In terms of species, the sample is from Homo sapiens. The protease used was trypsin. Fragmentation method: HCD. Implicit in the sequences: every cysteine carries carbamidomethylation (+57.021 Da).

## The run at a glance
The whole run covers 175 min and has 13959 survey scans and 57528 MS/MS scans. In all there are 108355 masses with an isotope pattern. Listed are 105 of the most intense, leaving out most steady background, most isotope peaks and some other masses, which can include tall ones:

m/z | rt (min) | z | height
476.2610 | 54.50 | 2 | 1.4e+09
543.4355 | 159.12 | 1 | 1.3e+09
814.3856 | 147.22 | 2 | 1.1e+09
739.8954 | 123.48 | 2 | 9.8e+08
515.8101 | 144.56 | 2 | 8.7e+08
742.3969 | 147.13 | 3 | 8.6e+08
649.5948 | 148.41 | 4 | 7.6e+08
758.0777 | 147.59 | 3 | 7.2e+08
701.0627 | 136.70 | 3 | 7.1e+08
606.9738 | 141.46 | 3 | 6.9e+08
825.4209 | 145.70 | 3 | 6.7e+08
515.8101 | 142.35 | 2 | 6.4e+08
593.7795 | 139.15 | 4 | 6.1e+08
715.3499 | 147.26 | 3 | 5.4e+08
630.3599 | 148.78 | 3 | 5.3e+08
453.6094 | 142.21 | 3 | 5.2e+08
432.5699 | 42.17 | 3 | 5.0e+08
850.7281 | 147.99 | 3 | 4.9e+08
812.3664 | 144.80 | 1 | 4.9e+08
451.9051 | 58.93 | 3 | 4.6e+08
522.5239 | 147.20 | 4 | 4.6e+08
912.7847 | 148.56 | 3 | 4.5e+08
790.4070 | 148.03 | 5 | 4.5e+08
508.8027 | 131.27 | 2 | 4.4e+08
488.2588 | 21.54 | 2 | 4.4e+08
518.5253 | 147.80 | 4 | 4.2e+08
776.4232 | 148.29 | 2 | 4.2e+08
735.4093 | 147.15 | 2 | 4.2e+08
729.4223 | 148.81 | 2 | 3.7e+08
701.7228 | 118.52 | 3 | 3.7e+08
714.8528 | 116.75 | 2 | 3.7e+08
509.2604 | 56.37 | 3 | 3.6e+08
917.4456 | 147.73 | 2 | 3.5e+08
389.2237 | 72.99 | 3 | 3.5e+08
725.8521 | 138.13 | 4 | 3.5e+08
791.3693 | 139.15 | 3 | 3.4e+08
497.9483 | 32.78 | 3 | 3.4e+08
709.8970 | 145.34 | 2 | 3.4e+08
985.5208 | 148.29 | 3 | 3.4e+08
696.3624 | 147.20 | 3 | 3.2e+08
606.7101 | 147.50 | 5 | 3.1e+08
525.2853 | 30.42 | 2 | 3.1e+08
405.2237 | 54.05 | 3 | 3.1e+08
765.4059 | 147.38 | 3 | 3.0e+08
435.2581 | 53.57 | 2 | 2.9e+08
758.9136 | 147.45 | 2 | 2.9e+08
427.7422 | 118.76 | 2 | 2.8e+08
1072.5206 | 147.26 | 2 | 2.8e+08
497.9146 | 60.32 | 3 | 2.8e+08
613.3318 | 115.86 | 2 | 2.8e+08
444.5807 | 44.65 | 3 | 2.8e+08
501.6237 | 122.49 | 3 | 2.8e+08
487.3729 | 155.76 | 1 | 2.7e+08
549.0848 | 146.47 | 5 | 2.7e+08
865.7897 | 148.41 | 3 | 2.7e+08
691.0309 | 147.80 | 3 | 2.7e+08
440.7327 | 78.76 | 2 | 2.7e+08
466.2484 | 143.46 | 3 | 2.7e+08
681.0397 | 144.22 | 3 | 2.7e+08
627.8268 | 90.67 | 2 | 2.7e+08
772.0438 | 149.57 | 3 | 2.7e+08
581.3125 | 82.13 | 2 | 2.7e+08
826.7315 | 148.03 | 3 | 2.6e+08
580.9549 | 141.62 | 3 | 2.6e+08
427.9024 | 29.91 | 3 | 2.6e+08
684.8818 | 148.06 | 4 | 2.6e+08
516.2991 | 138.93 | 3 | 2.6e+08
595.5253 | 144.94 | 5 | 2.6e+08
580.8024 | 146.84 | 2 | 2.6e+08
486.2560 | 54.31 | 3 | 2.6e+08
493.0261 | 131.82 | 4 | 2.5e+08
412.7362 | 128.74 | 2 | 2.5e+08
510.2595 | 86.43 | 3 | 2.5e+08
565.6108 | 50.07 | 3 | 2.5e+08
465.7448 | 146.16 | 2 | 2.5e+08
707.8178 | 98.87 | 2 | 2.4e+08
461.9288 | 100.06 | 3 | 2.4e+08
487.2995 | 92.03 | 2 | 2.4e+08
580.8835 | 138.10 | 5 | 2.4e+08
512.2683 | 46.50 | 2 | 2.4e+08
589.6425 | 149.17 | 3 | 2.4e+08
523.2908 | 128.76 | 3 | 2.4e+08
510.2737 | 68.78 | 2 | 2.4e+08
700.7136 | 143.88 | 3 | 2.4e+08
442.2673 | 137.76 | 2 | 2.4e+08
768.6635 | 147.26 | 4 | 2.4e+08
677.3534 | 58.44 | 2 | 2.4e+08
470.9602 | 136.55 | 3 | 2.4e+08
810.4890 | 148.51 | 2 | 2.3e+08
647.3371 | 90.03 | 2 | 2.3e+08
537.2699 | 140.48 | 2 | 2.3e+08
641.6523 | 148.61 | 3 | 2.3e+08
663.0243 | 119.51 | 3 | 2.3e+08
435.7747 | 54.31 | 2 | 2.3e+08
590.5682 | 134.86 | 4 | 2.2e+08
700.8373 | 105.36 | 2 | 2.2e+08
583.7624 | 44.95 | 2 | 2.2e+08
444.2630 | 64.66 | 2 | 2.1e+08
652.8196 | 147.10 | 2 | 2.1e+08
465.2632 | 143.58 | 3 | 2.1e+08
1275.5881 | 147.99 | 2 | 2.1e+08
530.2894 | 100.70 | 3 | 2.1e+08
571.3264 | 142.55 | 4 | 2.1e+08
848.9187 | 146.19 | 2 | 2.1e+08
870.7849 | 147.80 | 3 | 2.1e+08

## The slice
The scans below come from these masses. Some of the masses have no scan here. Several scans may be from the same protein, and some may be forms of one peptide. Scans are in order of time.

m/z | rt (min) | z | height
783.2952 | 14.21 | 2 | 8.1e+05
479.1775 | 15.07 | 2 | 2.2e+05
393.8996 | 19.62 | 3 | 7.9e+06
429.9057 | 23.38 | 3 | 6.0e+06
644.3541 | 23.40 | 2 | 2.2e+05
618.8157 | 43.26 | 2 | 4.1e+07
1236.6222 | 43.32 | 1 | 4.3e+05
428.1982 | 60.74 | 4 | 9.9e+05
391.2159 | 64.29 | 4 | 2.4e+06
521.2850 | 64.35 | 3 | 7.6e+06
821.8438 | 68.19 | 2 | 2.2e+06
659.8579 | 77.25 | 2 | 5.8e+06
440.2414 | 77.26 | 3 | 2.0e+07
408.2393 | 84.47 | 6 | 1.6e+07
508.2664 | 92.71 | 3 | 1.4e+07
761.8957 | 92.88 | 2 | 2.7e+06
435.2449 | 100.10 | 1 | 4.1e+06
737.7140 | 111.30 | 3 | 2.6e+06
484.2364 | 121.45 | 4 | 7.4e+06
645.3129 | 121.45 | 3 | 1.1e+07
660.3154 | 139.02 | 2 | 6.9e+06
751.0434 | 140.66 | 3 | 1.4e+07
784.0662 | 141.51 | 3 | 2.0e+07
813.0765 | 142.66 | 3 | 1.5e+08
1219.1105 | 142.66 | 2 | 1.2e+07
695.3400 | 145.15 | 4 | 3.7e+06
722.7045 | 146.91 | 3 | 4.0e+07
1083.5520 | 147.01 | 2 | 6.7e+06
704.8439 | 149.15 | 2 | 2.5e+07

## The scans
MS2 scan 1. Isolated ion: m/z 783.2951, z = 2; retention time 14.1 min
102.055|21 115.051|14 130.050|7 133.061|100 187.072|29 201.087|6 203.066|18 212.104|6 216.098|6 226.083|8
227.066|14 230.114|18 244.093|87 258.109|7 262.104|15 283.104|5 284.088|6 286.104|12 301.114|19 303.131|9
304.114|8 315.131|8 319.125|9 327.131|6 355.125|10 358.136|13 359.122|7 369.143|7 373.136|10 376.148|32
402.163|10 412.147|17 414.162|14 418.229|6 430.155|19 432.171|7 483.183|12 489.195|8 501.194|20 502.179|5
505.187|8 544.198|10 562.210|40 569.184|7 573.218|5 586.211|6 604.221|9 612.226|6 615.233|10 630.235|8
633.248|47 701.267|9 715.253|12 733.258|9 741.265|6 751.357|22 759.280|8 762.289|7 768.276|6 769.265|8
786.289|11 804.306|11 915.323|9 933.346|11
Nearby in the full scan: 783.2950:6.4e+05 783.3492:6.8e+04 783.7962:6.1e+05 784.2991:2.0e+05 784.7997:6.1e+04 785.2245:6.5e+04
Proposed peptide: SDTQGDEAEAGEGGEN (99%)
From: 14-3-3 protein zeta/delta (YWHAZ, P63104)
Assignments: 102.055 -> immonium E, 115.051 -> y1-H2O, 133.061 -> y1, 187.072 -> GE internal, 201.087 -> EA internal, 203.066 -> b2, 212.104 -> TQ-H2O internal, 230.114 -> TQ internal, 244.093 -> y2-H2O, 258.109 -> EAG internal, 262.104 -> y2, 286.104 -> b3-H2O, 301.114 -> y3-H2O, 304.114 -> b3, 315.131 -> AGEG internal, 319.125 -> y3, 358.136 -> y4-H2O, 359.122 -> y4-NH3, 373.136 -> GDEA internal, 376.148 -> y4, 402.163 -> DTQG internal, 414.162 -> b4-H2O, 430.155 -> QGDE internal, 432.171 -> b4, 489.195 -> b5, 505.187 -> y5, 544.198 -> y6-H2O, 562.210 -> y6, 586.211 -> b6-H2O, 604.221 -> b6, 615.233 -> y7-H2O, 633.248 -> y7, 715.253 -> b7-H2O, 733.258 -> b7, 762.289 -> y8, 786.289 -> b8-H2O, 804.306 -> b8, 915.323 -> b9-H2O, 933.346 -> b9

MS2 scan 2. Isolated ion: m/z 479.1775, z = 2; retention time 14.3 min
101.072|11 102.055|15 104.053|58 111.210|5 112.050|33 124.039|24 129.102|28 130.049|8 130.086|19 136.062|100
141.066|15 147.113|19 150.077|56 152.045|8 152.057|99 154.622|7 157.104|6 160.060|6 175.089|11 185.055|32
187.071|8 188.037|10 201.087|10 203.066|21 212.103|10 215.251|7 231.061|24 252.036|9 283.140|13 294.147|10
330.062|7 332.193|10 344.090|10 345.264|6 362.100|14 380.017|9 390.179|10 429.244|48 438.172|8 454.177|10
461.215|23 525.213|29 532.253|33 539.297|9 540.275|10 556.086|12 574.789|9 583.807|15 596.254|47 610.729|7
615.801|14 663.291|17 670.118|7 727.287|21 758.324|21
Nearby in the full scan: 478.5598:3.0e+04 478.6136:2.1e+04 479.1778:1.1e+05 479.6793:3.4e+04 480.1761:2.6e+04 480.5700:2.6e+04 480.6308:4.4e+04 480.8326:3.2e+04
Proposed peptide: DDMAACM(ox)K (99%)
From: 14-3-3 protein zeta/delta (YWHAZ, P63104)
Assignments: 104.053 -> immonium M, 129.102 -> y1-H2O, 130.086 -> y1-NH3, 147.113 -> y1, 203.066 -> a2, 231.061 -> b2, 294.147 -> y2, 344.090 -> b3-H2O, 362.100 -> b3, 390.179 -> y3-CH4SO, 454.177 -> y3, 461.215 -> y4-CH4SO, 525.213 -> y4, 532.253 -> y5-CH4SO, 596.254 -> y5, 663.291 -> y6-CH4SO, 727.287 -> y6

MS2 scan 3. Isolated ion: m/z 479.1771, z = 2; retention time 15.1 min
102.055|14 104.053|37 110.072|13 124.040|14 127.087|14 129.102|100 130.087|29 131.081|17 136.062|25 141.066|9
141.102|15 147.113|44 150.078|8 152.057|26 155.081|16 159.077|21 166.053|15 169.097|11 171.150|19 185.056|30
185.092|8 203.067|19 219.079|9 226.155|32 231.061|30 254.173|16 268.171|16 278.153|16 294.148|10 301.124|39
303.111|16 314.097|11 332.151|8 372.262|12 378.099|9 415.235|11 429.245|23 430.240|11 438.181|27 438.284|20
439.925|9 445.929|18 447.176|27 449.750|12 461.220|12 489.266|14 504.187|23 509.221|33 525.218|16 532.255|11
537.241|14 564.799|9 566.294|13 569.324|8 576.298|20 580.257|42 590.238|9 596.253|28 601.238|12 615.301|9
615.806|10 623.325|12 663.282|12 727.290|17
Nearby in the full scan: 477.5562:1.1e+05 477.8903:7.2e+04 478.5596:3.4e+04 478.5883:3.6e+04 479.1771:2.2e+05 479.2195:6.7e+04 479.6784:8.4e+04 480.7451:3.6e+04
The same precursor as scan 2. A modification may sit on another residue here, which would move the fragments between the two sites. Recurring here: scan 2's b2, y1 and y6.
Proposed peptide: DDM(ox)AACMK (98%)
From: 14-3-3 protein zeta/delta (YWHAZ, P63104)
Assignments: 104.053 -> immonium M, 129.102 -> y1-H2O, 130.087 -> y1-NH3, 147.113 -> y1, 203.067 -> a2, 231.061 -> b2, 278.153 -> y2, 303.111 -> AAC internal, 314.097 -> b3-CH4SO, 378.099 -> b3, 438.181 -> y3, 447.176 -> prec-CH4SO++, 509.221 -> y4, 580.257 -> y5, 727.290 -> y6

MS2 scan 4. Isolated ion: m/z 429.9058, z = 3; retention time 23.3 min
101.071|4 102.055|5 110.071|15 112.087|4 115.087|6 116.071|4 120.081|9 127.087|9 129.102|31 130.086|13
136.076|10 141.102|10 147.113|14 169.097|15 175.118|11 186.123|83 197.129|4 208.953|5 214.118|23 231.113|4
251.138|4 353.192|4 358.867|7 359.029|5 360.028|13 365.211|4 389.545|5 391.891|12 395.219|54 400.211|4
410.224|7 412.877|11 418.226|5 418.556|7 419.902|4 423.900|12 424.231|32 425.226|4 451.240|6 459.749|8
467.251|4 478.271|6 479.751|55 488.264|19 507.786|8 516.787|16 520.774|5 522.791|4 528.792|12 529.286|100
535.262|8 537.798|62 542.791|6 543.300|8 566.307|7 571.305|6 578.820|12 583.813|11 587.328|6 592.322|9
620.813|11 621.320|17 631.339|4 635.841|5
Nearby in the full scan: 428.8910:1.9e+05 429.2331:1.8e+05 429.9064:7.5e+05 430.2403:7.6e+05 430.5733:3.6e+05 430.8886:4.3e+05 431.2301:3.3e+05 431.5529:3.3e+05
Proposed peptide: NVVGARRSSWR (99%)
From: 14-3-3 protein zeta/delta (YWHAZ, P63104) (or a close relative)
Assignments: 112.087 -> immonium R-NH3, 175.118 -> y1, 186.123 -> a2, 214.118 -> b2, 358.867 -> y9+++, 391.891 -> y10+++, 423.900 -> prec-H2O+++, 424.231 -> y6++, 451.240 -> y7-NH3++, 459.749 -> y7++, 479.751 -> y8-NH3++, 488.264 -> y8++, 528.792 -> y9-H2O++, 529.286 -> y9-NH3++, 535.262 -> y4, 537.798 -> y9++, 578.820 -> y10-NH3++, 587.328 -> y10++

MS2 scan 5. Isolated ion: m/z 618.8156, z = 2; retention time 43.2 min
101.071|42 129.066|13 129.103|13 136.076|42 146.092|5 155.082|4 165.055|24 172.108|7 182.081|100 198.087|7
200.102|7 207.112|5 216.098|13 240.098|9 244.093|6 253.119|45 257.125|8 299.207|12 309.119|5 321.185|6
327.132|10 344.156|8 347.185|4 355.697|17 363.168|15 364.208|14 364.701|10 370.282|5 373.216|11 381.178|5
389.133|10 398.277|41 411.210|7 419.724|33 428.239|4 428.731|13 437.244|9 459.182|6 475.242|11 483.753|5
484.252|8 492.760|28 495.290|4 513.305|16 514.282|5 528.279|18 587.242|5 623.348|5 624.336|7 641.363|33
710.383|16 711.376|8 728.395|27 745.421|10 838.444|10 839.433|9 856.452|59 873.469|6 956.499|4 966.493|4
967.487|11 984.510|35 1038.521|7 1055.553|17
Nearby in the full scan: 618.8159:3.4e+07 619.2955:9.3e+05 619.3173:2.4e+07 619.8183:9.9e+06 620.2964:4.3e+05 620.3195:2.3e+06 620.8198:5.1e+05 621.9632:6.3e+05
Proposed peptide: KGIVDQSQQAY (99%)
From: 14-3-3 protein zeta/delta (YWHAZ, P63104)
Assignments: 101.071 -> immonium Q, 136.076 -> immonium Y, 172.108 -> QA-CO internal, 182.081 -> y1, 198.087 -> QS-H2O internal, 200.102 -> QA internal, 216.098 -> QS internal, 244.093 -> DQ internal, 253.119 -> y2, 257.125 -> QQ internal, 299.207 -> b3, 321.185 -> b6++, 344.156 -> QSQ internal, 355.697 -> b7-H2O++, 363.168 -> y3-H2O, 364.701 -> b7++, 370.282 -> a4, 381.178 -> y3, 398.277 -> b4, 419.724 -> b8-H2O++, 428.731 -> b8++, 459.182 -> DQSQ internal, 483.753 -> b9-H2O++, 492.760 -> b9++, 495.290 -> b5-H2O, 513.305 -> b5, 528.279 -> b10++, 623.348 -> b6-H2O, 624.336 -> b6-NH3, 641.363 -> b6, 710.383 -> b7-H2O, 728.395 -> b7, 838.444 -> b8-H2O, 839.433 -> b8-NH3, 856.452 -> b8, 966.493 -> b9-H2O, 967.487 -> b9-NH3, 984.510 -> b9, 1038.521 -> b10-NH3, 1055.553 -> b10

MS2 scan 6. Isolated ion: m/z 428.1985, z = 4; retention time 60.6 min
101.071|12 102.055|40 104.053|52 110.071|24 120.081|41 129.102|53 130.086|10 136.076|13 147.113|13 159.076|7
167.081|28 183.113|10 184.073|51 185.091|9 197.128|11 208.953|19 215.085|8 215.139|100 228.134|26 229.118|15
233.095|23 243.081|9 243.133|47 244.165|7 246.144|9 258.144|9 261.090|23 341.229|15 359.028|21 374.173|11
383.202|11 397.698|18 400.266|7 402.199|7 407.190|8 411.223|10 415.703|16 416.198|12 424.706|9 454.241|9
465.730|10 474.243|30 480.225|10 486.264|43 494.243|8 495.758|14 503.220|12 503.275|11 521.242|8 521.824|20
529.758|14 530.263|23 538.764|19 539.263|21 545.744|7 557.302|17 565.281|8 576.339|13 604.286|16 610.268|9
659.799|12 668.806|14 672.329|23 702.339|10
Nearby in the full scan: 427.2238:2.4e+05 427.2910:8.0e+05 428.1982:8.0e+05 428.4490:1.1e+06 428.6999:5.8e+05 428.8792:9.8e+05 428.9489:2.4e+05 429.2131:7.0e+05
Proposed peptide: LEMEMEAARHEHQV (99%)
From: Non-POU domain-containing octamer-binding protein (NONO, Q15233)
Assignments: 101.071 -> immonium Q, 102.055 -> immonium E, 104.053 -> immonium M, 110.071 -> immonium H, 215.139 -> a2, 228.134 -> y2-H2O, 229.118 -> y2-NH3, 243.133 -> b2, 246.144 -> y2, 374.173 -> b3, 383.202 -> y3, 465.730 -> y8-NH3++, 474.243 -> y8++, 494.243 -> ARHE internal, 503.220 -> b4, 529.758 -> y9-H2O++, 538.764 -> y9++, 539.263 -> y9++ 13C, 604.286 -> y10++, 659.799 -> y11-H2O++, 668.806 -> y11++

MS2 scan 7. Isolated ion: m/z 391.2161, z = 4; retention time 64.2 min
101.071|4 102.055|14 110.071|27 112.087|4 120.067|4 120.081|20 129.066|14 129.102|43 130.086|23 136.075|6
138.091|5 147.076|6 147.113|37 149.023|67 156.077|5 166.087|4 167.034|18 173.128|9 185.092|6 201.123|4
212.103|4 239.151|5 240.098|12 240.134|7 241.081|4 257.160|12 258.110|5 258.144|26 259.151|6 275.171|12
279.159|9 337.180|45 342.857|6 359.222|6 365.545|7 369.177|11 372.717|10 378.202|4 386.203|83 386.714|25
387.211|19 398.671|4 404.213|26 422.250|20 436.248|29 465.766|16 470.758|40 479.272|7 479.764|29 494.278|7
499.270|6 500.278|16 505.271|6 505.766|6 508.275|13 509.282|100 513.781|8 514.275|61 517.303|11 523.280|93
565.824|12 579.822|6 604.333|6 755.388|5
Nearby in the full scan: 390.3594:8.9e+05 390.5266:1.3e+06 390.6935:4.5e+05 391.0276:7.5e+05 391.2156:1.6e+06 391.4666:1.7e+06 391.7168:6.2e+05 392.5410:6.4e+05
Proposed peptide: RSSWRVVSSIEQK (99%)
From: 14-3-3 protein zeta/delta (YWHAZ, P63104)
Assignments: 101.071 -> immonium Q, 102.055 -> immonium E, 112.087 -> immonium R-NH3, 129.102 -> y1-H2O, 130.086 -> y1-NH3, 138.091 -> y2++, 147.113 -> y1, 173.128 -> SI-CO internal, 201.123 -> SI internal, 240.098 -> EQ-H2O internal, 257.160 -> y2-H2O, 258.110 -> EQ internal, 258.144 -> b6+++, 259.151 -> y4++, 275.171 -> y2, 337.180 -> b5++, 378.202 -> b6-NH3++, 386.203 -> y3-H2O, 386.714 -> b6++, 404.213 -> y3, 436.248 -> b7++, 470.758 -> b8-H2O++, 479.764 -> b8++, 514.275 -> b9-H2O++, 517.303 -> y4, 523.280 -> b9++, 579.822 -> b10++, 604.333 -> y5, 755.388 -> b6-NH3

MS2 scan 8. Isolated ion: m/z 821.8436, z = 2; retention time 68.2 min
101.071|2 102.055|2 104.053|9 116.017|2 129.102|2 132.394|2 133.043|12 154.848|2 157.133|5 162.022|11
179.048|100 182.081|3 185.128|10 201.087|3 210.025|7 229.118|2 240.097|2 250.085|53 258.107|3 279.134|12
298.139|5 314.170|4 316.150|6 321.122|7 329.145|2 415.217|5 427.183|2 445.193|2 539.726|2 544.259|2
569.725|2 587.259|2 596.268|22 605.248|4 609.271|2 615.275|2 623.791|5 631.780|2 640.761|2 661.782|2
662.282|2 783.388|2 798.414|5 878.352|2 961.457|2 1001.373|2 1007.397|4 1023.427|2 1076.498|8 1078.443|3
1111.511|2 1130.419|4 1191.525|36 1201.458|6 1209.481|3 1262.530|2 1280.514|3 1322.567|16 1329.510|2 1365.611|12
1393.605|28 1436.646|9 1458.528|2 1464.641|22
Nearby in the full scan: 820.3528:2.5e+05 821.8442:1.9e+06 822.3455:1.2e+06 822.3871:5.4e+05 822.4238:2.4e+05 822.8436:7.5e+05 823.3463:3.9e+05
Proposed peptide: LAEQAERYDDMAAC (99%)
From: 14-3-3 protein zeta/delta (YWHAZ, P63104)
Assignments: 101.071 -> immonium Q, 102.055 -> immonium E, 104.053 -> immonium M, 133.043 -> immonium C(cam), 157.133 -> a2, 179.048 -> y1, 185.128 -> b2, 201.087 -> AE internal, 240.097 -> EQ-H2O internal, 250.085 -> y2, 258.107 -> EQ internal, 314.170 -> b3, 321.122 -> y3, 329.145 -> AEQ internal, 587.259 -> b10-H2O++, 596.268 -> b10++, 661.782 -> b11++, 662.282 -> b11++ 13C, 798.414 -> b7, 1001.373 -> y8, 1076.498 -> b9, 1130.419 -> y9, 1191.525 -> b10, 1201.458 -> y10, 1322.567 -> b11, 1329.510 -> y11, 1365.611 -> a12, 1393.605 -> b12, 1436.646 -> a13, 1464.641 -> b13

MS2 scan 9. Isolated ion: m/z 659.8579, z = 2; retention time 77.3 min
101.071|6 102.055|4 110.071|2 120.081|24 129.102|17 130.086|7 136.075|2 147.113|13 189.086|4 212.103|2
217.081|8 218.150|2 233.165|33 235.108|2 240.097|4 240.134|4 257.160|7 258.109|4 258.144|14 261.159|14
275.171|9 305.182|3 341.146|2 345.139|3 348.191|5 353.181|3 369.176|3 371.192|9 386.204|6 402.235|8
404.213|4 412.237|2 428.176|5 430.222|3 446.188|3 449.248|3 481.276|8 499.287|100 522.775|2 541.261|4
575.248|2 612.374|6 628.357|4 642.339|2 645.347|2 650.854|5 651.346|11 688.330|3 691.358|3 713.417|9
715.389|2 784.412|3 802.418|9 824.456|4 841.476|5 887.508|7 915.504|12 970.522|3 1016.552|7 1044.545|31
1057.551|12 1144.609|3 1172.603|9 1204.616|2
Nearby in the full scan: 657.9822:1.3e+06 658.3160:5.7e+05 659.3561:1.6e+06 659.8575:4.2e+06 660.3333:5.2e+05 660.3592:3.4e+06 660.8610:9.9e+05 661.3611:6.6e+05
Relative to scan 7, this peptide measures about 243.13 Da lighter. The peaks in common include that scan's y1, y2 and y3.
Proposed peptide: SWRVVSSIEQK (99%)
From: 14-3-3 protein zeta/delta (YWHAZ, P63104)
Assignments: 101.071 -> immonium Q, 102.055 -> immonium E, 129.102 -> y1-H2O, 130.086 -> y1-NH3, 147.113 -> y1, 240.097 -> EQ-H2O internal, 257.160 -> y2-H2O, 258.109 -> EQ internal, 258.144 -> y2-NH3, 275.171 -> y2, 353.181 -> IEQ-H2O internal, 371.192 -> IEQ internal, 386.204 -> y3-H2O, 404.213 -> y3, 430.222 -> b3, 449.248 -> b8-H2O++, 499.287 -> y4-H2O, 522.775 -> b9++, 628.357 -> b5, 650.854 -> prec-H2O++, 651.346 -> prec-NH3++, 691.358 -> y6, 715.389 -> b6, 784.412 -> b7-H2O, 802.418 -> b7, 887.508 -> a8, 915.504 -> b8, 1016.552 -> a9, 1044.545 -> b9, 1144.609 -> a10, 1172.603 -> b10

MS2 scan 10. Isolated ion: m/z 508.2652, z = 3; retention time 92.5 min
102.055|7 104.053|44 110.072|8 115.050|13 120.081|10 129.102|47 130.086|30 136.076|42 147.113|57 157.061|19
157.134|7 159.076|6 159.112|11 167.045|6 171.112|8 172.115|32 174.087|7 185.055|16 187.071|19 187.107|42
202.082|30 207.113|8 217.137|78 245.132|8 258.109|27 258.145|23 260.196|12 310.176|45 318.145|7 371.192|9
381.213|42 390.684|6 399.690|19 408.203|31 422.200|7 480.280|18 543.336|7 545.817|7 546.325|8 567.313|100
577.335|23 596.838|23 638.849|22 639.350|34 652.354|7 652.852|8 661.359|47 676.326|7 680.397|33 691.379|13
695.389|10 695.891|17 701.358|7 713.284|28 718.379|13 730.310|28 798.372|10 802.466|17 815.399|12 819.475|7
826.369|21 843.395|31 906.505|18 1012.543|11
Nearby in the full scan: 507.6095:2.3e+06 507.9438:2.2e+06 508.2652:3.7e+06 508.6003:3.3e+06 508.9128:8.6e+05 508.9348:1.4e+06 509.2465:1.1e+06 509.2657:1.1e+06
Proposed peptide: SNEERNLLSVAYK (99%)
From: 14-3-3 protein zeta/delta (YWHAZ, P63104) (or a close relative)
Assignments: 102.055 -> immonium E, 129.102 -> y1-H2O, 130.086 -> y1-NH3, 136.076 -> immonium Y, 147.113 -> y1, 159.112 -> SV-CO internal, 171.112 -> VA internal, 174.087 -> a2, 185.055 -> b2-NH3, 187.107 -> SV internal, 202.082 -> b2, 258.145 -> SVA internal, 310.176 -> y2, 381.213 -> y3, 422.200 -> b7++, 480.280 -> y4, 567.313 -> y5, 596.838 -> y10++, 652.354 -> y11-H2O++, 652.852 -> y11-H2O++ 13C, 661.359 -> y11++, 680.397 -> y6, 713.284 -> b6-NH3, 718.379 -> y12++, 730.310 -> b6, 815.399 -> a7, 826.369 -> b7-NH3, 843.395 -> b7

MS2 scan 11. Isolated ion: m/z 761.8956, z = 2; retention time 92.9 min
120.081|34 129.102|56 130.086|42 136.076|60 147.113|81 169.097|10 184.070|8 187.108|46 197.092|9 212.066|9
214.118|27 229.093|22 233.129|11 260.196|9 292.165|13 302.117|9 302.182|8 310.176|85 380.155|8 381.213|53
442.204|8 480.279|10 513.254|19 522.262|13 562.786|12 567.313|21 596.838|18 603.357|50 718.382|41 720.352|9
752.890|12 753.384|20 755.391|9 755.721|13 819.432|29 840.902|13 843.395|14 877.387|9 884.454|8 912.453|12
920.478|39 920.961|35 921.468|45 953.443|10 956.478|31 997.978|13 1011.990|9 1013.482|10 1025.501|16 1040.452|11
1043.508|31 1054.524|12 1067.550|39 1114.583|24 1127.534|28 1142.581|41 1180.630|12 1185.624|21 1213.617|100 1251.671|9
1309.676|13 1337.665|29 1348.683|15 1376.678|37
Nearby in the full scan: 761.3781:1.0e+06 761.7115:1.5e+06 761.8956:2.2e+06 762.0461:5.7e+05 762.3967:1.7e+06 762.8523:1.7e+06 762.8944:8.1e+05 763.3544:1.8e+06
Same neutral mass as scan 10, in a different charge state and at about the same time. Recurring here: scan 10's b7, y1, y2, y3, y4, y5, y10++ and y12++.
Proposed peptide: SNEERNLLSVAYK (99%)
From: 14-3-3 protein zeta/delta (YWHAZ, P63104) (or a close relative)
Assignments: 129.102 -> y1-H2O, 130.086 -> y1-NH3, 136.076 -> immonium Y, 147.113 -> y1, 169.097 -> SV-H2O internal, 184.070 -> b2-H2O, 187.108 -> SV internal, 292.165 -> y2-H2O, 310.176 -> y2, 381.213 -> y3, 480.279 -> y4, 513.254 -> b9-H2O++, 522.262 -> b9++, 562.786 -> b10-H2O++, 567.313 -> y5, 596.838 -> y10++, 718.382 -> y12++, 752.890 -> prec-H2O++, 753.384 -> prec-NH3++, 843.395 -> b7, 956.478 -> b8, 1025.501 -> b9-H2O, 1043.508 -> b9, 1114.583 -> a10, 1142.581 -> b10, 1185.624 -> a11, 1213.617 -> b11, 1348.683 -> a12, 1376.678 -> b12

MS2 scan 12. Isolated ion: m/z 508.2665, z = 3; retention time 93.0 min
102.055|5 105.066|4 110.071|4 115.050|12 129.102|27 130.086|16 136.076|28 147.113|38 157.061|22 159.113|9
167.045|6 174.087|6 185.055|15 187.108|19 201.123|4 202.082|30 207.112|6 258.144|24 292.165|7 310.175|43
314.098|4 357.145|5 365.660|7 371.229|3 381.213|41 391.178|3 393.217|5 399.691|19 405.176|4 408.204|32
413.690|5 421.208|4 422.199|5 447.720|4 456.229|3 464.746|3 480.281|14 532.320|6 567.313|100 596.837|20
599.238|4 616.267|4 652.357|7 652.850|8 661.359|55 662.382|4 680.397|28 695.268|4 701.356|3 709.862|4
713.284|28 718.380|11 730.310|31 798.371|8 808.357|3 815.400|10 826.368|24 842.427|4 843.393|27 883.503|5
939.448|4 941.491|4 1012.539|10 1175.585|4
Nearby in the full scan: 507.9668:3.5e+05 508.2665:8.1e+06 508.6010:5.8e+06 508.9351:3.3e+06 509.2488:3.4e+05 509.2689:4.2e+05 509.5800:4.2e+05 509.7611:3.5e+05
The same neutral mass as scan 11, in a different charge state and at about the same time. Shared peaks include that scan's b7, y1, y2, y3, y4, y5, y10++ and y12++.
Proposed peptide: SNEERNLLSVAYK (99%)
From: 14-3-3 protein zeta/delta (YWHAZ, P63104) (or a close relative)
Assignments: 102.055 -> immonium E, 129.102 -> y1-H2O, 130.086 -> y1-NH3, 136.076 -> immonium Y, 147.113 -> y1, 159.113 -> SV-CO internal, 174.087 -> a2, 185.055 -> b2-NH3, 187.108 -> SV internal, 201.123 -> LS internal, 202.082 -> b2, 258.144 -> SVA internal, 292.165 -> y2-H2O, 310.175 -> y2, 314.098 -> b3-NH3, 357.145 -> b6-NH3++, 365.660 -> b6++, 371.229 -> LSVA internal, 381.213 -> y3, 413.690 -> b7-NH3++, 421.208 -> SVAY internal, 422.199 -> b7++, 480.281 -> y4, 532.320 -> y9++, 567.313 -> y5, 596.837 -> y10++, 599.238 -> b5-NH3, 616.267 -> b5, 652.357 -> y11-H2O++, 652.850 -> y11-NH3++, 661.359 -> y11++, 662.382 -> y6-H2O, 680.397 -> y6, 709.862 -> y12-NH3++, 713.284 -> b6-NH3, 718.380 -> y12++, 730.310 -> b6, 815.400 -> a7, 826.368 -> b7-NH3, 843.393 -> b7, 939.448 -> b8-NH3

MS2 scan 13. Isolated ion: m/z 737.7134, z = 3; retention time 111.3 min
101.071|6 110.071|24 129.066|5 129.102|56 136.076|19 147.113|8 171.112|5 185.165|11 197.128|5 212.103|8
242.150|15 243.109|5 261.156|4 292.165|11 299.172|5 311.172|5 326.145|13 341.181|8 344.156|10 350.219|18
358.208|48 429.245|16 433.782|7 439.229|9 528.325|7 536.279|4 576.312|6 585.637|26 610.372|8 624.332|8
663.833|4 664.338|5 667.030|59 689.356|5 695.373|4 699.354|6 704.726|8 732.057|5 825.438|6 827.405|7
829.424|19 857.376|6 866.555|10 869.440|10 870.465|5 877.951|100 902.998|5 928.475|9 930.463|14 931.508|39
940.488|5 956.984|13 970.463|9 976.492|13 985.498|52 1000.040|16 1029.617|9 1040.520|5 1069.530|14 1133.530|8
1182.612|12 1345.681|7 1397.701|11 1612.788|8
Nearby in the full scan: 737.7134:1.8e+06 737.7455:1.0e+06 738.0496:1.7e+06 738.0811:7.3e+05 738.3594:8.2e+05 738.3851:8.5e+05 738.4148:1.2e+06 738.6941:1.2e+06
Proposed peptide: GAIGGTPPAFNRAAPGAEFAPNK (99%)
From: Non-POU domain-containing octamer-binding protein (NONO, Q15233)
Assignments: 101.071 -> a2, 129.066 -> b2, 129.102 -> y1-H2O, 147.113 -> y1, 171.112 -> IG internal, 212.103 -> PN internal, 242.150 -> b3, 261.156 -> y2, 299.172 -> b4, 341.181 -> y3-NH3, 358.208 -> y3, 429.245 -> y4, 439.229 -> b6-H2O, 536.279 -> b7-H2O, 576.312 -> y5, 829.424 -> y16++, 877.951 -> y17++, 928.475 -> y18++, 930.463 -> y9, 956.984 -> y19++, 976.492 -> y20-H2O++, 985.498 -> y20++

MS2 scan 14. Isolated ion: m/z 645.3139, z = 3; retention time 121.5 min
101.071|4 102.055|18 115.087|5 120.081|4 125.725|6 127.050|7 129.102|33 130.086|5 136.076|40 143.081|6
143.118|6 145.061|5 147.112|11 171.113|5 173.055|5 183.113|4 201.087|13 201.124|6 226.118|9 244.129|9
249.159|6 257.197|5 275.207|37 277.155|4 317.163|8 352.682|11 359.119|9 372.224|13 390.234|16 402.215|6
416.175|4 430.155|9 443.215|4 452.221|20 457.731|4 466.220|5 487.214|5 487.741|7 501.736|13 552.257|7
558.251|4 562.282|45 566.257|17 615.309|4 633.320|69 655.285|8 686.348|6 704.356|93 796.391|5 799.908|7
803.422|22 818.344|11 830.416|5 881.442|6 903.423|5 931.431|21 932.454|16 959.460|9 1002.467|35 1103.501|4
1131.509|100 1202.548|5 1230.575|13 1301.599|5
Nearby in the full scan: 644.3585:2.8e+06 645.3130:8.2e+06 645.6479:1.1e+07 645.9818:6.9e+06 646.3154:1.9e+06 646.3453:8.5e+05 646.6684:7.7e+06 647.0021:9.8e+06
Proposed peptide: GDYYRYLAEVAAGDDKK (99%)
From: 14-3-3 protein zeta/delta (YWHAZ, P63104)
Assignments: 102.055 -> immonium E, 115.087 -> AA-CO internal, 129.102 -> y1-H2O, 130.086 -> y1-NH3, 136.076 -> immonium Y, 143.081 -> AA internal, 143.118 -> VA-CO internal, 145.061 -> a2, 147.112 -> y1, 171.113 -> VA internal, 173.055 -> b2, 201.087 -> AE internal, 244.129 -> y4-H2O++, 249.159 -> YL-CO internal, 257.197 -> y2-H2O, 275.207 -> y2, 277.155 -> YL internal, 317.163 -> y6++, 352.682 -> y7++, 359.119 -> AGDD internal, 372.224 -> y3-H2O, 390.234 -> y3, 402.215 -> y8++, 416.175 -> GDDK internal, 457.731 -> y9-H2O++, 466.220 -> b7++, 501.736 -> b8++, 562.282 -> y5, 566.257 -> b9++, 615.309 -> y6-H2O, 633.320 -> y6, 655.285 -> b5, 686.348 -> y7-H2O, 704.356 -> y7, 799.908 -> y14++, 803.422 -> y8, 818.344 -> b6, 881.442 -> y15++, 931.431 -> b7, 1002.467 -> b8, 1131.509 -> b9, 1230.575 -> b10

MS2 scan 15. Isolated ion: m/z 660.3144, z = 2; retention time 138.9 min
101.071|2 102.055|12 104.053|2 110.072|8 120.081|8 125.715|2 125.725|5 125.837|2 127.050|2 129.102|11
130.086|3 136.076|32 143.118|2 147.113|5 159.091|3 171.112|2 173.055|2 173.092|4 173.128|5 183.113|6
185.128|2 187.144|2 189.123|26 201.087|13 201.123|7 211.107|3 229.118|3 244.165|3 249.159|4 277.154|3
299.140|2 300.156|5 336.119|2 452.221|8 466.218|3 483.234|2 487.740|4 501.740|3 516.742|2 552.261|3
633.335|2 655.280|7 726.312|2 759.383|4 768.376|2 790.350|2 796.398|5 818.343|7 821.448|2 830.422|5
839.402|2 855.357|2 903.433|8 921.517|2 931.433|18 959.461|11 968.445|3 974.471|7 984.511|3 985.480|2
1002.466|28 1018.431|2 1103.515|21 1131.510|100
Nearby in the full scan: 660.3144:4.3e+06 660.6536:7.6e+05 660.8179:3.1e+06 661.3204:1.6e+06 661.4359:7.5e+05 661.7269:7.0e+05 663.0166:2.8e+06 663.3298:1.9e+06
Against scan 14, this peptide measures about 614.31 Da lighter. The peaks in common include scan 14's b2, b5, b6, b7, b7++, b8, b8++ and b9.
Proposed peptide: GDYYRYLAEVA (99%)
From: 14-3-3 protein zeta/delta (YWHAZ, P63104) (or a close relative)
Assignments: 102.055 -> immonium E, 136.076 -> immonium Y, 171.112 -> y2-H2O, 173.055 -> b2, 173.092 -> AE-CO internal, 185.128 -> LA internal, 189.123 -> y2, 201.087 -> AE internal, 201.123 -> EV-CO internal, 211.107 -> EV-H2O internal, 229.118 -> EV internal, 249.159 -> YL-CO internal, 277.154 -> YL internal, 300.156 -> y3-H2O, 336.119 -> b3, 466.218 -> b7++, 483.234 -> YYR internal, 501.740 -> b8++, 655.280 -> b5, 790.350 -> a6, 818.343 -> b6, 821.448 -> y7, 903.433 -> a7, 931.433 -> b7, 974.471 -> a8, 984.511 -> y8, 1002.466 -> b8, 1103.515 -> a9, 1131.510 -> b9

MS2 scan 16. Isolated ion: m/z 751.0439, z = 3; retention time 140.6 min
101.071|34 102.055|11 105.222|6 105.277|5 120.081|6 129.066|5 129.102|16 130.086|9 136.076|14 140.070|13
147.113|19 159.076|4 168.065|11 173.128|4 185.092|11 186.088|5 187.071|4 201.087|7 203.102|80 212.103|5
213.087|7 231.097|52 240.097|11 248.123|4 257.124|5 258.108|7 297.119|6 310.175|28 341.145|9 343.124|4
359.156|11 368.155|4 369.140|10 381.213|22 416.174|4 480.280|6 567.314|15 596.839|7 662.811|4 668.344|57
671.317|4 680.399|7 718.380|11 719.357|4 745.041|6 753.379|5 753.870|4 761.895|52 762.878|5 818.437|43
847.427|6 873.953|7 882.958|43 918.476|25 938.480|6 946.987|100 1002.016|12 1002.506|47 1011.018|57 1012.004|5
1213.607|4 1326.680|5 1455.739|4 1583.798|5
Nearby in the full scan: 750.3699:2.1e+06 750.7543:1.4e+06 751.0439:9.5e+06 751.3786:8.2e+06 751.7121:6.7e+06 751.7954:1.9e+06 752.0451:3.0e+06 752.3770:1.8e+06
Relative to scan 12, this peptide measures about 728.33 Da heavier. Shared peaks include that scan's y1, y2, y3, y4, y5, y6, y10++ and y12++.
Proposed peptide: TEQGAELSNEERNLLSVAYK (99%)
From: 14-3-3 protein zeta/delta (YWHAZ, P63104) (or a close relative)
Assignments: 101.071 -> immonium Q, 102.055 -> immonium E, 129.066 -> GA internal, 129.102 -> y1-H2O, 130.086 -> y1-NH3, 136.076 -> immonium Y, 147.113 -> y1, 186.088 -> QG internal, 201.087 -> AE internal, 203.102 -> a2, 213.087 -> b2-H2O, 231.097 -> b2, 240.097 -> EQ-H2O internal, 257.124 -> QGA internal, 258.108 -> EQ internal, 310.175 -> y2, 341.145 -> b3-H2O, 359.156 -> b3, 381.213 -> y3, 416.174 -> b4, 480.280 -> y4, 567.314 -> y5, 596.839 -> y10++, 680.399 -> y6, 718.380 -> y12++, 745.041 -> prec-H2O+++, 753.379 -> y13-NH3++, 761.895 -> y13++, 818.437 -> y14++, 873.953 -> y15-H2O++, 882.958 -> y15++, 918.476 -> y16++, 938.480 -> y17-NH3++, 946.987 -> y17++, 1002.016 -> y18-H2O++, 1002.506 -> y18-NH3++, 1011.018 -> y18++

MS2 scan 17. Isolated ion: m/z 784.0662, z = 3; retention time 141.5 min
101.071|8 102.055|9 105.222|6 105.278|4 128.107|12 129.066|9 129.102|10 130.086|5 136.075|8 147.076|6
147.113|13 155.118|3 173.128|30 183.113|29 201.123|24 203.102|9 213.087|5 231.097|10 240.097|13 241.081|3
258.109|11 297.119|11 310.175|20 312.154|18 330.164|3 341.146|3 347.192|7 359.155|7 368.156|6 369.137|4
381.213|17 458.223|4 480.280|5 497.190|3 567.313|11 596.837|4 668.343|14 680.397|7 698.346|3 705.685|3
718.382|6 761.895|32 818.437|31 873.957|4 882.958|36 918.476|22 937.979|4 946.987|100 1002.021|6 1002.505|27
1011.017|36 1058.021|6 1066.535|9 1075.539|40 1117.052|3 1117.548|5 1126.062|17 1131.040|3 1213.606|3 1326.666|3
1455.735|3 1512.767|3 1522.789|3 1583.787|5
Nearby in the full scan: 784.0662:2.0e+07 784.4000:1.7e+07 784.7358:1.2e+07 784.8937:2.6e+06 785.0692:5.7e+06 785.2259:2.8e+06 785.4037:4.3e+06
Relative to scan 16, the neutral mass is about 99.07 Da heavier. The peaks in common include that scan's y10++, y12++, y13++, y14++, y15++, y16++, y17++ and y18++. Moved by the same mass: scan 16's b2 to 330.164 (b3 here), b3 to 458.223 (b4 here).
Proposed peptide: VTEQGAELSNEERNLLSVAYK (99%)
From: 14-3-3 protein zeta/delta (YWHAZ, P63104) (or a close relative)
Assignments: 101.071 -> immonium Q, 102.055 -> immonium E, 129.066 -> GA internal, 129.102 -> y1-H2O, 130.086 -> y1-NH3, 136.075 -> immonium Y, 147.076 -> y2-NH3++, 147.113 -> y1, 173.128 -> a2, 183.113 -> b2-H2O, 201.123 -> b2, 203.102 -> TE-CO internal, 213.087 -> TE-H2O internal, 231.097 -> TE internal, 240.097 -> EQ-H2O internal, 258.109 -> EQ internal, 310.175 -> y2, 312.154 -> b3-H2O, 330.164 -> b3, 341.146 -> TEQ-H2O internal, 359.155 -> TEQ internal, 381.213 -> y3, 458.223 -> b4, 480.280 -> y4, 567.313 -> y5, 596.837 -> y10++, 680.397 -> y6, 718.382 -> y12++, 761.895 -> y13++, 818.437 -> y14++, 873.957 -> y15-H2O++, 882.958 -> y15++, 918.476 -> y16++, 937.979 -> y17-H2O++, 946.987 -> y17++, 1002.021 -> y18-H2O++, 1002.505 -> y18-NH3++, 1011.017 -> y18++, 1066.535 -> y19-H2O++, 1075.539 -> y19++, 1117.052 -> y20-H2O++, 1117.548 -> y20-NH3++, 1126.062 -> y20++, 1522.789 -> y13

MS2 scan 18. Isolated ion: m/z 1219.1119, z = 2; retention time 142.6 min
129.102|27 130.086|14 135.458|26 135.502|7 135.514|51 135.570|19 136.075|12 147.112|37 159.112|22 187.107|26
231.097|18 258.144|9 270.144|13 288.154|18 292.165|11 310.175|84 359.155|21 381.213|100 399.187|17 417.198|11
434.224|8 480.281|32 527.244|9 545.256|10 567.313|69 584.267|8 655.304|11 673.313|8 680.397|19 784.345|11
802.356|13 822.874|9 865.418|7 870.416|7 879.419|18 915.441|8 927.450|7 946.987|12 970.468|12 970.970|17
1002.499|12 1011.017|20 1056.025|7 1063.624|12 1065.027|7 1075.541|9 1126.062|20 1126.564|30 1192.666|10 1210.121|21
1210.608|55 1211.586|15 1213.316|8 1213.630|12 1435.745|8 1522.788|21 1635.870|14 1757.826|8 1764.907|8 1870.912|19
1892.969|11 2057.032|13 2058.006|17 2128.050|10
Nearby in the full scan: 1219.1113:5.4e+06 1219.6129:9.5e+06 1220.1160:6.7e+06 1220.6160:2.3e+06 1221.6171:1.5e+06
Relative to scan 17, the neutral mass is about 87.03 Da heavier. Shared peaks include that scan's y4, y5, y6, y13, y17++, y18++, y19++ and y20++. Shifted by that mass: scan 17's b2 to 288.154 (b3 here), b3 to 417.198 (b4 here), b4 to 545.256 (b5 here).
Proposed peptide: SVTEQGAELSNEERNLLSVAYK (99%)
From: 14-3-3 protein zeta/delta (YWHAZ, P63104)
Assignments: 129.102 -> y1-H2O, 130.086 -> y1-NH3, 136.075 -> immonium Y, 147.112 -> y1, 159.112 -> a2, 187.107 -> b2, 231.097 -> TE internal, 258.144 -> SVA internal, 270.144 -> b3-H2O, 288.154 -> b3, 292.165 -> y2-H2O, 310.175 -> y2, 359.155 -> TEQ internal, 381.213 -> y3, 399.187 -> b4-H2O, 417.198 -> b4, 480.281 -> y4, 527.244 -> b5-H2O, 545.256 -> b5, 567.313 -> y5, 584.267 -> b6-H2O, 655.304 -> b7-H2O, 673.313 -> b7, 680.397 -> y6, 784.345 -> b8-H2O, 802.356 -> b8, 822.874 -> b15++, 870.416 -> b16-H2O++, 879.419 -> b16++, 915.441 -> b9, 927.450 -> b17-NH3++, 946.987 -> y17++, 970.468 -> b18-H2O++, 970.970 -> b18-NH3++, 1002.499 -> y18-NH3++, 1011.017 -> y18++, 1063.624 -> y9, 1075.541 -> y19++, 1126.062 -> y20++, 1126.564 -> y20++ 13C, 1192.666 -> y10, 1210.608 -> prec-NH3++, 1435.745 -> y12, 1522.788 -> y13, 1635.870 -> y14, 1757.826 -> b16, 1764.907 -> y15, 1870.912 -> b17, 1892.969 -> y17, 2128.050 -> b20

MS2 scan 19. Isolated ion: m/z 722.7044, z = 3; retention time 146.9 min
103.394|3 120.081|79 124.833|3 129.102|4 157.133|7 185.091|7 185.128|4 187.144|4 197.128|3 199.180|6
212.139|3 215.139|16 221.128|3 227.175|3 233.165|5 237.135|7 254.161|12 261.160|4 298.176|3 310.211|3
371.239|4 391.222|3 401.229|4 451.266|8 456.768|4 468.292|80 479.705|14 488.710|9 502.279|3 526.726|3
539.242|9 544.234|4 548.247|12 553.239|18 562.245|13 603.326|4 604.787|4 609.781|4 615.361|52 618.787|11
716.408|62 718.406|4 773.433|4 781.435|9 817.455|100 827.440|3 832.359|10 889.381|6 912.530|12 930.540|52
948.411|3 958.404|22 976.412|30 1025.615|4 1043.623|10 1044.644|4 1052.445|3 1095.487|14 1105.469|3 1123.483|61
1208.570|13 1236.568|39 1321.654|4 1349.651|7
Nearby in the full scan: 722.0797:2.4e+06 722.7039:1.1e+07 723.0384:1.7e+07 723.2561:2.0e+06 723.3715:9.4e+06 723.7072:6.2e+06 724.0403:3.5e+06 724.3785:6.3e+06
Proposed peptide: ALDRCSEGSFLLTTFPRPV (99%)
From: Non-POU domain-containing octamer-binding protein (NONO, Q15233)
Assignments: 120.081 -> immonium F, 157.133 -> a2, 185.128 -> b2, 197.128 -> y2-H2O, 199.180 -> LL-CO internal, 215.139 -> y2, 227.175 -> LL internal, 233.165 -> FL-CO internal, 254.161 -> PR internal, 261.160 -> FL internal, 371.239 -> y3, 401.229 -> FPR internal, 451.266 -> y4-NH3, 456.768 -> y8-H2O++, 468.292 -> y4, 479.705 -> b9-H2O++, 488.710 -> b9++, 502.279 -> TFPR internal, 553.239 -> b10-H2O++, 562.245 -> b10++, 609.781 -> b11-H2O++, 615.361 -> y5, 618.787 -> b11++, 716.408 -> y6, 817.455 -> y7, 832.359 -> b7, 889.381 -> b8, 912.530 -> y8-H2O, 930.540 -> y8, 958.404 -> b9-H2O, 976.412 -> b9, 1025.615 -> y9-H2O, 1043.623 -> y9, 1095.487 -> a10, 1105.469 -> b10-H2O, 1123.483 -> b10, 1208.570 -> a11, 1236.568 -> b11, 1321.654 -> a12, 1349.651 -> b12

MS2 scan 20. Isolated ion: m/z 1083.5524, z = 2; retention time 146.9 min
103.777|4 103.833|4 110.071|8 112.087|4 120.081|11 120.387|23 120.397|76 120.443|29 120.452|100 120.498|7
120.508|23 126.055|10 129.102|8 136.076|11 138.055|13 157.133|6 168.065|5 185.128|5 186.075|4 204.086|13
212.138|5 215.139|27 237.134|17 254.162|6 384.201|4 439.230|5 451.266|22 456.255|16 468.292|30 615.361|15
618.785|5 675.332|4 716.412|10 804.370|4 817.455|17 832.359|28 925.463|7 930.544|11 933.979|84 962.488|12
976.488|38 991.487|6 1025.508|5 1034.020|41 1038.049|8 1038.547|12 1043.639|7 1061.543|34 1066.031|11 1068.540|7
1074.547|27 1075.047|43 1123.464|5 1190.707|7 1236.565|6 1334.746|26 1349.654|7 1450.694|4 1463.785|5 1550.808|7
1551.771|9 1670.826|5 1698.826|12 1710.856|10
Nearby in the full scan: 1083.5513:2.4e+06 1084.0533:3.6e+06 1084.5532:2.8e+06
Same neutral mass as scan 19, in a different charge state and at about the same time. The peaks in common include scan 19's b12, y2, y4, y5, y6, y7, y8 and y9.
Proposed peptide: ALDRCSEGSFLLTTFPRPV (99%)
From: Non-POU domain-containing octamer-binding protein (NONO, Q15233)
Assignments: 112.087 -> immonium R-NH3, 120.081 -> immonium F, 157.133 -> a2, 185.128 -> b2, 215.139 -> y2, 254.162 -> PR internal, 439.230 -> b4-NH3, 451.266 -> y4-NH3, 456.255 -> b4, 468.292 -> y4, 615.361 -> y5, 618.785 -> b11++, 675.332 -> b12++, 716.412 -> y6, 804.370 -> a7, 817.455 -> y7, 832.359 -> b7, 925.463 -> y16-NH3++, 930.544 -> y8, 933.979 -> y16++, 976.488 -> b17++, 991.487 -> y17++, 1043.639 -> y9, 1074.547 -> prec-H2O++, 1075.047 -> prec-NH3++, 1123.464 -> b10, 1190.707 -> y10, 1236.565 -> b11, 1334.746 -> y12, 1349.654 -> b12, 1450.694 -> b13, 1463.785 -> y13, 1550.808 -> y14, 1551.771 -> b14, 1670.826 -> a15, 1698.826 -> b15, 1710.856 -> y15

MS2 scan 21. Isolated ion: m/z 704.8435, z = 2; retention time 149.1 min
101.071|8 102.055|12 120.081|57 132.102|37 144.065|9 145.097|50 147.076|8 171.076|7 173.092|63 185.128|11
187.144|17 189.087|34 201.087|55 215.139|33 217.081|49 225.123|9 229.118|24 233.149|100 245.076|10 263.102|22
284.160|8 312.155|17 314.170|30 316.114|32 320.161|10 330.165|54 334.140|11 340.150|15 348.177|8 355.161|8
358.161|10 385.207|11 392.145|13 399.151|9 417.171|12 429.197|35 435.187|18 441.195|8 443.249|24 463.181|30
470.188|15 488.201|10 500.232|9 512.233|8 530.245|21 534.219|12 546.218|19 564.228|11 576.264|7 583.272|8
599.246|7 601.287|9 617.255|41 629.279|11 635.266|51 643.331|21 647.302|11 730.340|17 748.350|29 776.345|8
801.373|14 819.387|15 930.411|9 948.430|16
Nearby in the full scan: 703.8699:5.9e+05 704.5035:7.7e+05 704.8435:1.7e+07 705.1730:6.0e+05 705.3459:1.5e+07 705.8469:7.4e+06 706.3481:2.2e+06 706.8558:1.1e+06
Proposed peptide: TAFDEAIAELDTL (99%)
From: 14-3-3 protein zeta/delta (YWHAZ, P63104) (or a close relative)
Assignments: 102.055 -> immonium E, 120.081 -> immonium F, 132.102 -> y1, 145.097 -> a2, 173.092 -> b2, 185.128 -> AI internal, 189.087 -> DT-CO internal, 201.087 -> EA internal, 215.139 -> y2-H2O, 217.081 -> DT internal, 229.118 -> LD internal, 233.149 -> y2, 245.076 -> DE internal, 263.102 -> FD internal, 314.170 -> EAI internal, 316.114 -> DEA internal, 320.161 -> b3, 330.165 -> y3-H2O, 334.140 -> AFD internal, 340.150 -> ELD-H2O internal, 348.177 -> y3, 358.161 -> ELD internal, 385.207 -> EAIA internal, 392.145 -> FDE internal, 429.197 -> DEAI internal, 435.187 -> b4, 443.249 -> y4-H2O, 463.181 -> AFDE internal, 546.218 -> b5-H2O, 564.228 -> b5, 617.255 -> b6-H2O, 635.266 -> b6, 643.331 -> y6-H2O, 730.340 -> b7-H2O, 748.350 -> b7, 801.373 -> b8-H2O, 819.387 -> b8, 930.411 -> b9-H2O, 948.430 -> b9

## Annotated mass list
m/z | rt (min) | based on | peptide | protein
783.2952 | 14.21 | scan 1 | SDTQGDEAEAGEGGEN | YWHAZ
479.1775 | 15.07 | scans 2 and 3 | DDMAACM(ox)K | YWHAZ
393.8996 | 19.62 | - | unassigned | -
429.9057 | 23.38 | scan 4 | NVVGARRSSWR | YWHAZ (or a close relative)
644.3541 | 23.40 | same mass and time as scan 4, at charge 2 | NVVGARRSSWR | YWHAZ (or a close relative)
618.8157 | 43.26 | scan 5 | KGIVDQSQQAY | YWHAZ
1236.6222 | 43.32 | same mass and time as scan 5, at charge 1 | KGIVDQSQQAY | YWHAZ
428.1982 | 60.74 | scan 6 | LEMEMEAARHEHQV | NONO
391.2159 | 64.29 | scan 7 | RSSWRVVSSIEQK | YWHAZ
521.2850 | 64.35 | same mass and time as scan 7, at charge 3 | RSSWRVVSSIEQK | YWHAZ
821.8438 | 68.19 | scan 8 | LAEQAERYDDMAAC | YWHAZ
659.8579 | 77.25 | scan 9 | SWRVVSSIEQK | YWHAZ
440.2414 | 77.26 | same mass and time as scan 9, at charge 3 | SWRVVSSIEQK | YWHAZ
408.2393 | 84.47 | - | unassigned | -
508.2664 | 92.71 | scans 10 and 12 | SNEERNLLSVAYK | YWHAZ (or a close relative)
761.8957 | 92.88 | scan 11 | SNEERNLLSVAYK | YWHAZ (or a close relative)
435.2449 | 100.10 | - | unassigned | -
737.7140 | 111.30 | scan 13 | GAIGGTPPAFNRAAPGAEFAPNK | NONO
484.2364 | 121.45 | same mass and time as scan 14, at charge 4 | GDYYRYLAEVAAGDDKK | YWHAZ
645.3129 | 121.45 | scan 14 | GDYYRYLAEVAAGDDKK | YWHAZ
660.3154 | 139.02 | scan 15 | GDYYRYLAEVA | YWHAZ (or a close relative)
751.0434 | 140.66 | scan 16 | TEQGAELSNEERNLLSVAYK | YWHAZ (or a close relative)
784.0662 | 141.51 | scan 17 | VTEQGAELSNEERNLLSVAYK | YWHAZ (or a close relative)
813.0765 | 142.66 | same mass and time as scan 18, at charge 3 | SVTEQGAELSNEERNLLSVAYK | YWHAZ
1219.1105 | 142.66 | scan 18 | SVTEQGAELSNEERNLLSVAYK | YWHAZ
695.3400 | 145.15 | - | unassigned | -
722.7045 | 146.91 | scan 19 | ALDRCSEGSFLLTTFPRPV | NONO
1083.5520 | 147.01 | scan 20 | ALDRCSEGSFLLTTFPRPV | NONO
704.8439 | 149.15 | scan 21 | TAFDEAIAELDTL | YWHAZ (or a close relative)

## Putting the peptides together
- Scans 1, 2, 3, 4, 5, 7, 8, 9, 10, 11, 12, 14, 15, 16, 17, 18 and 21: 14 peptides of 14-3-3 protein zeta/delta (YWHAZ, P63104). These scans cover residues 12-68, 123-149, 194-206 and 230-245 of its 245 residues. 6 of the peptides could also come from a close relative.
- Scans 6, 13, 19 and 20: 3 peptides of Non-POU domain-containing octamer-binding protein (NONO, Q15233). These scans cover residues 204-222, 296-309 and 445-467 of its 471 residues.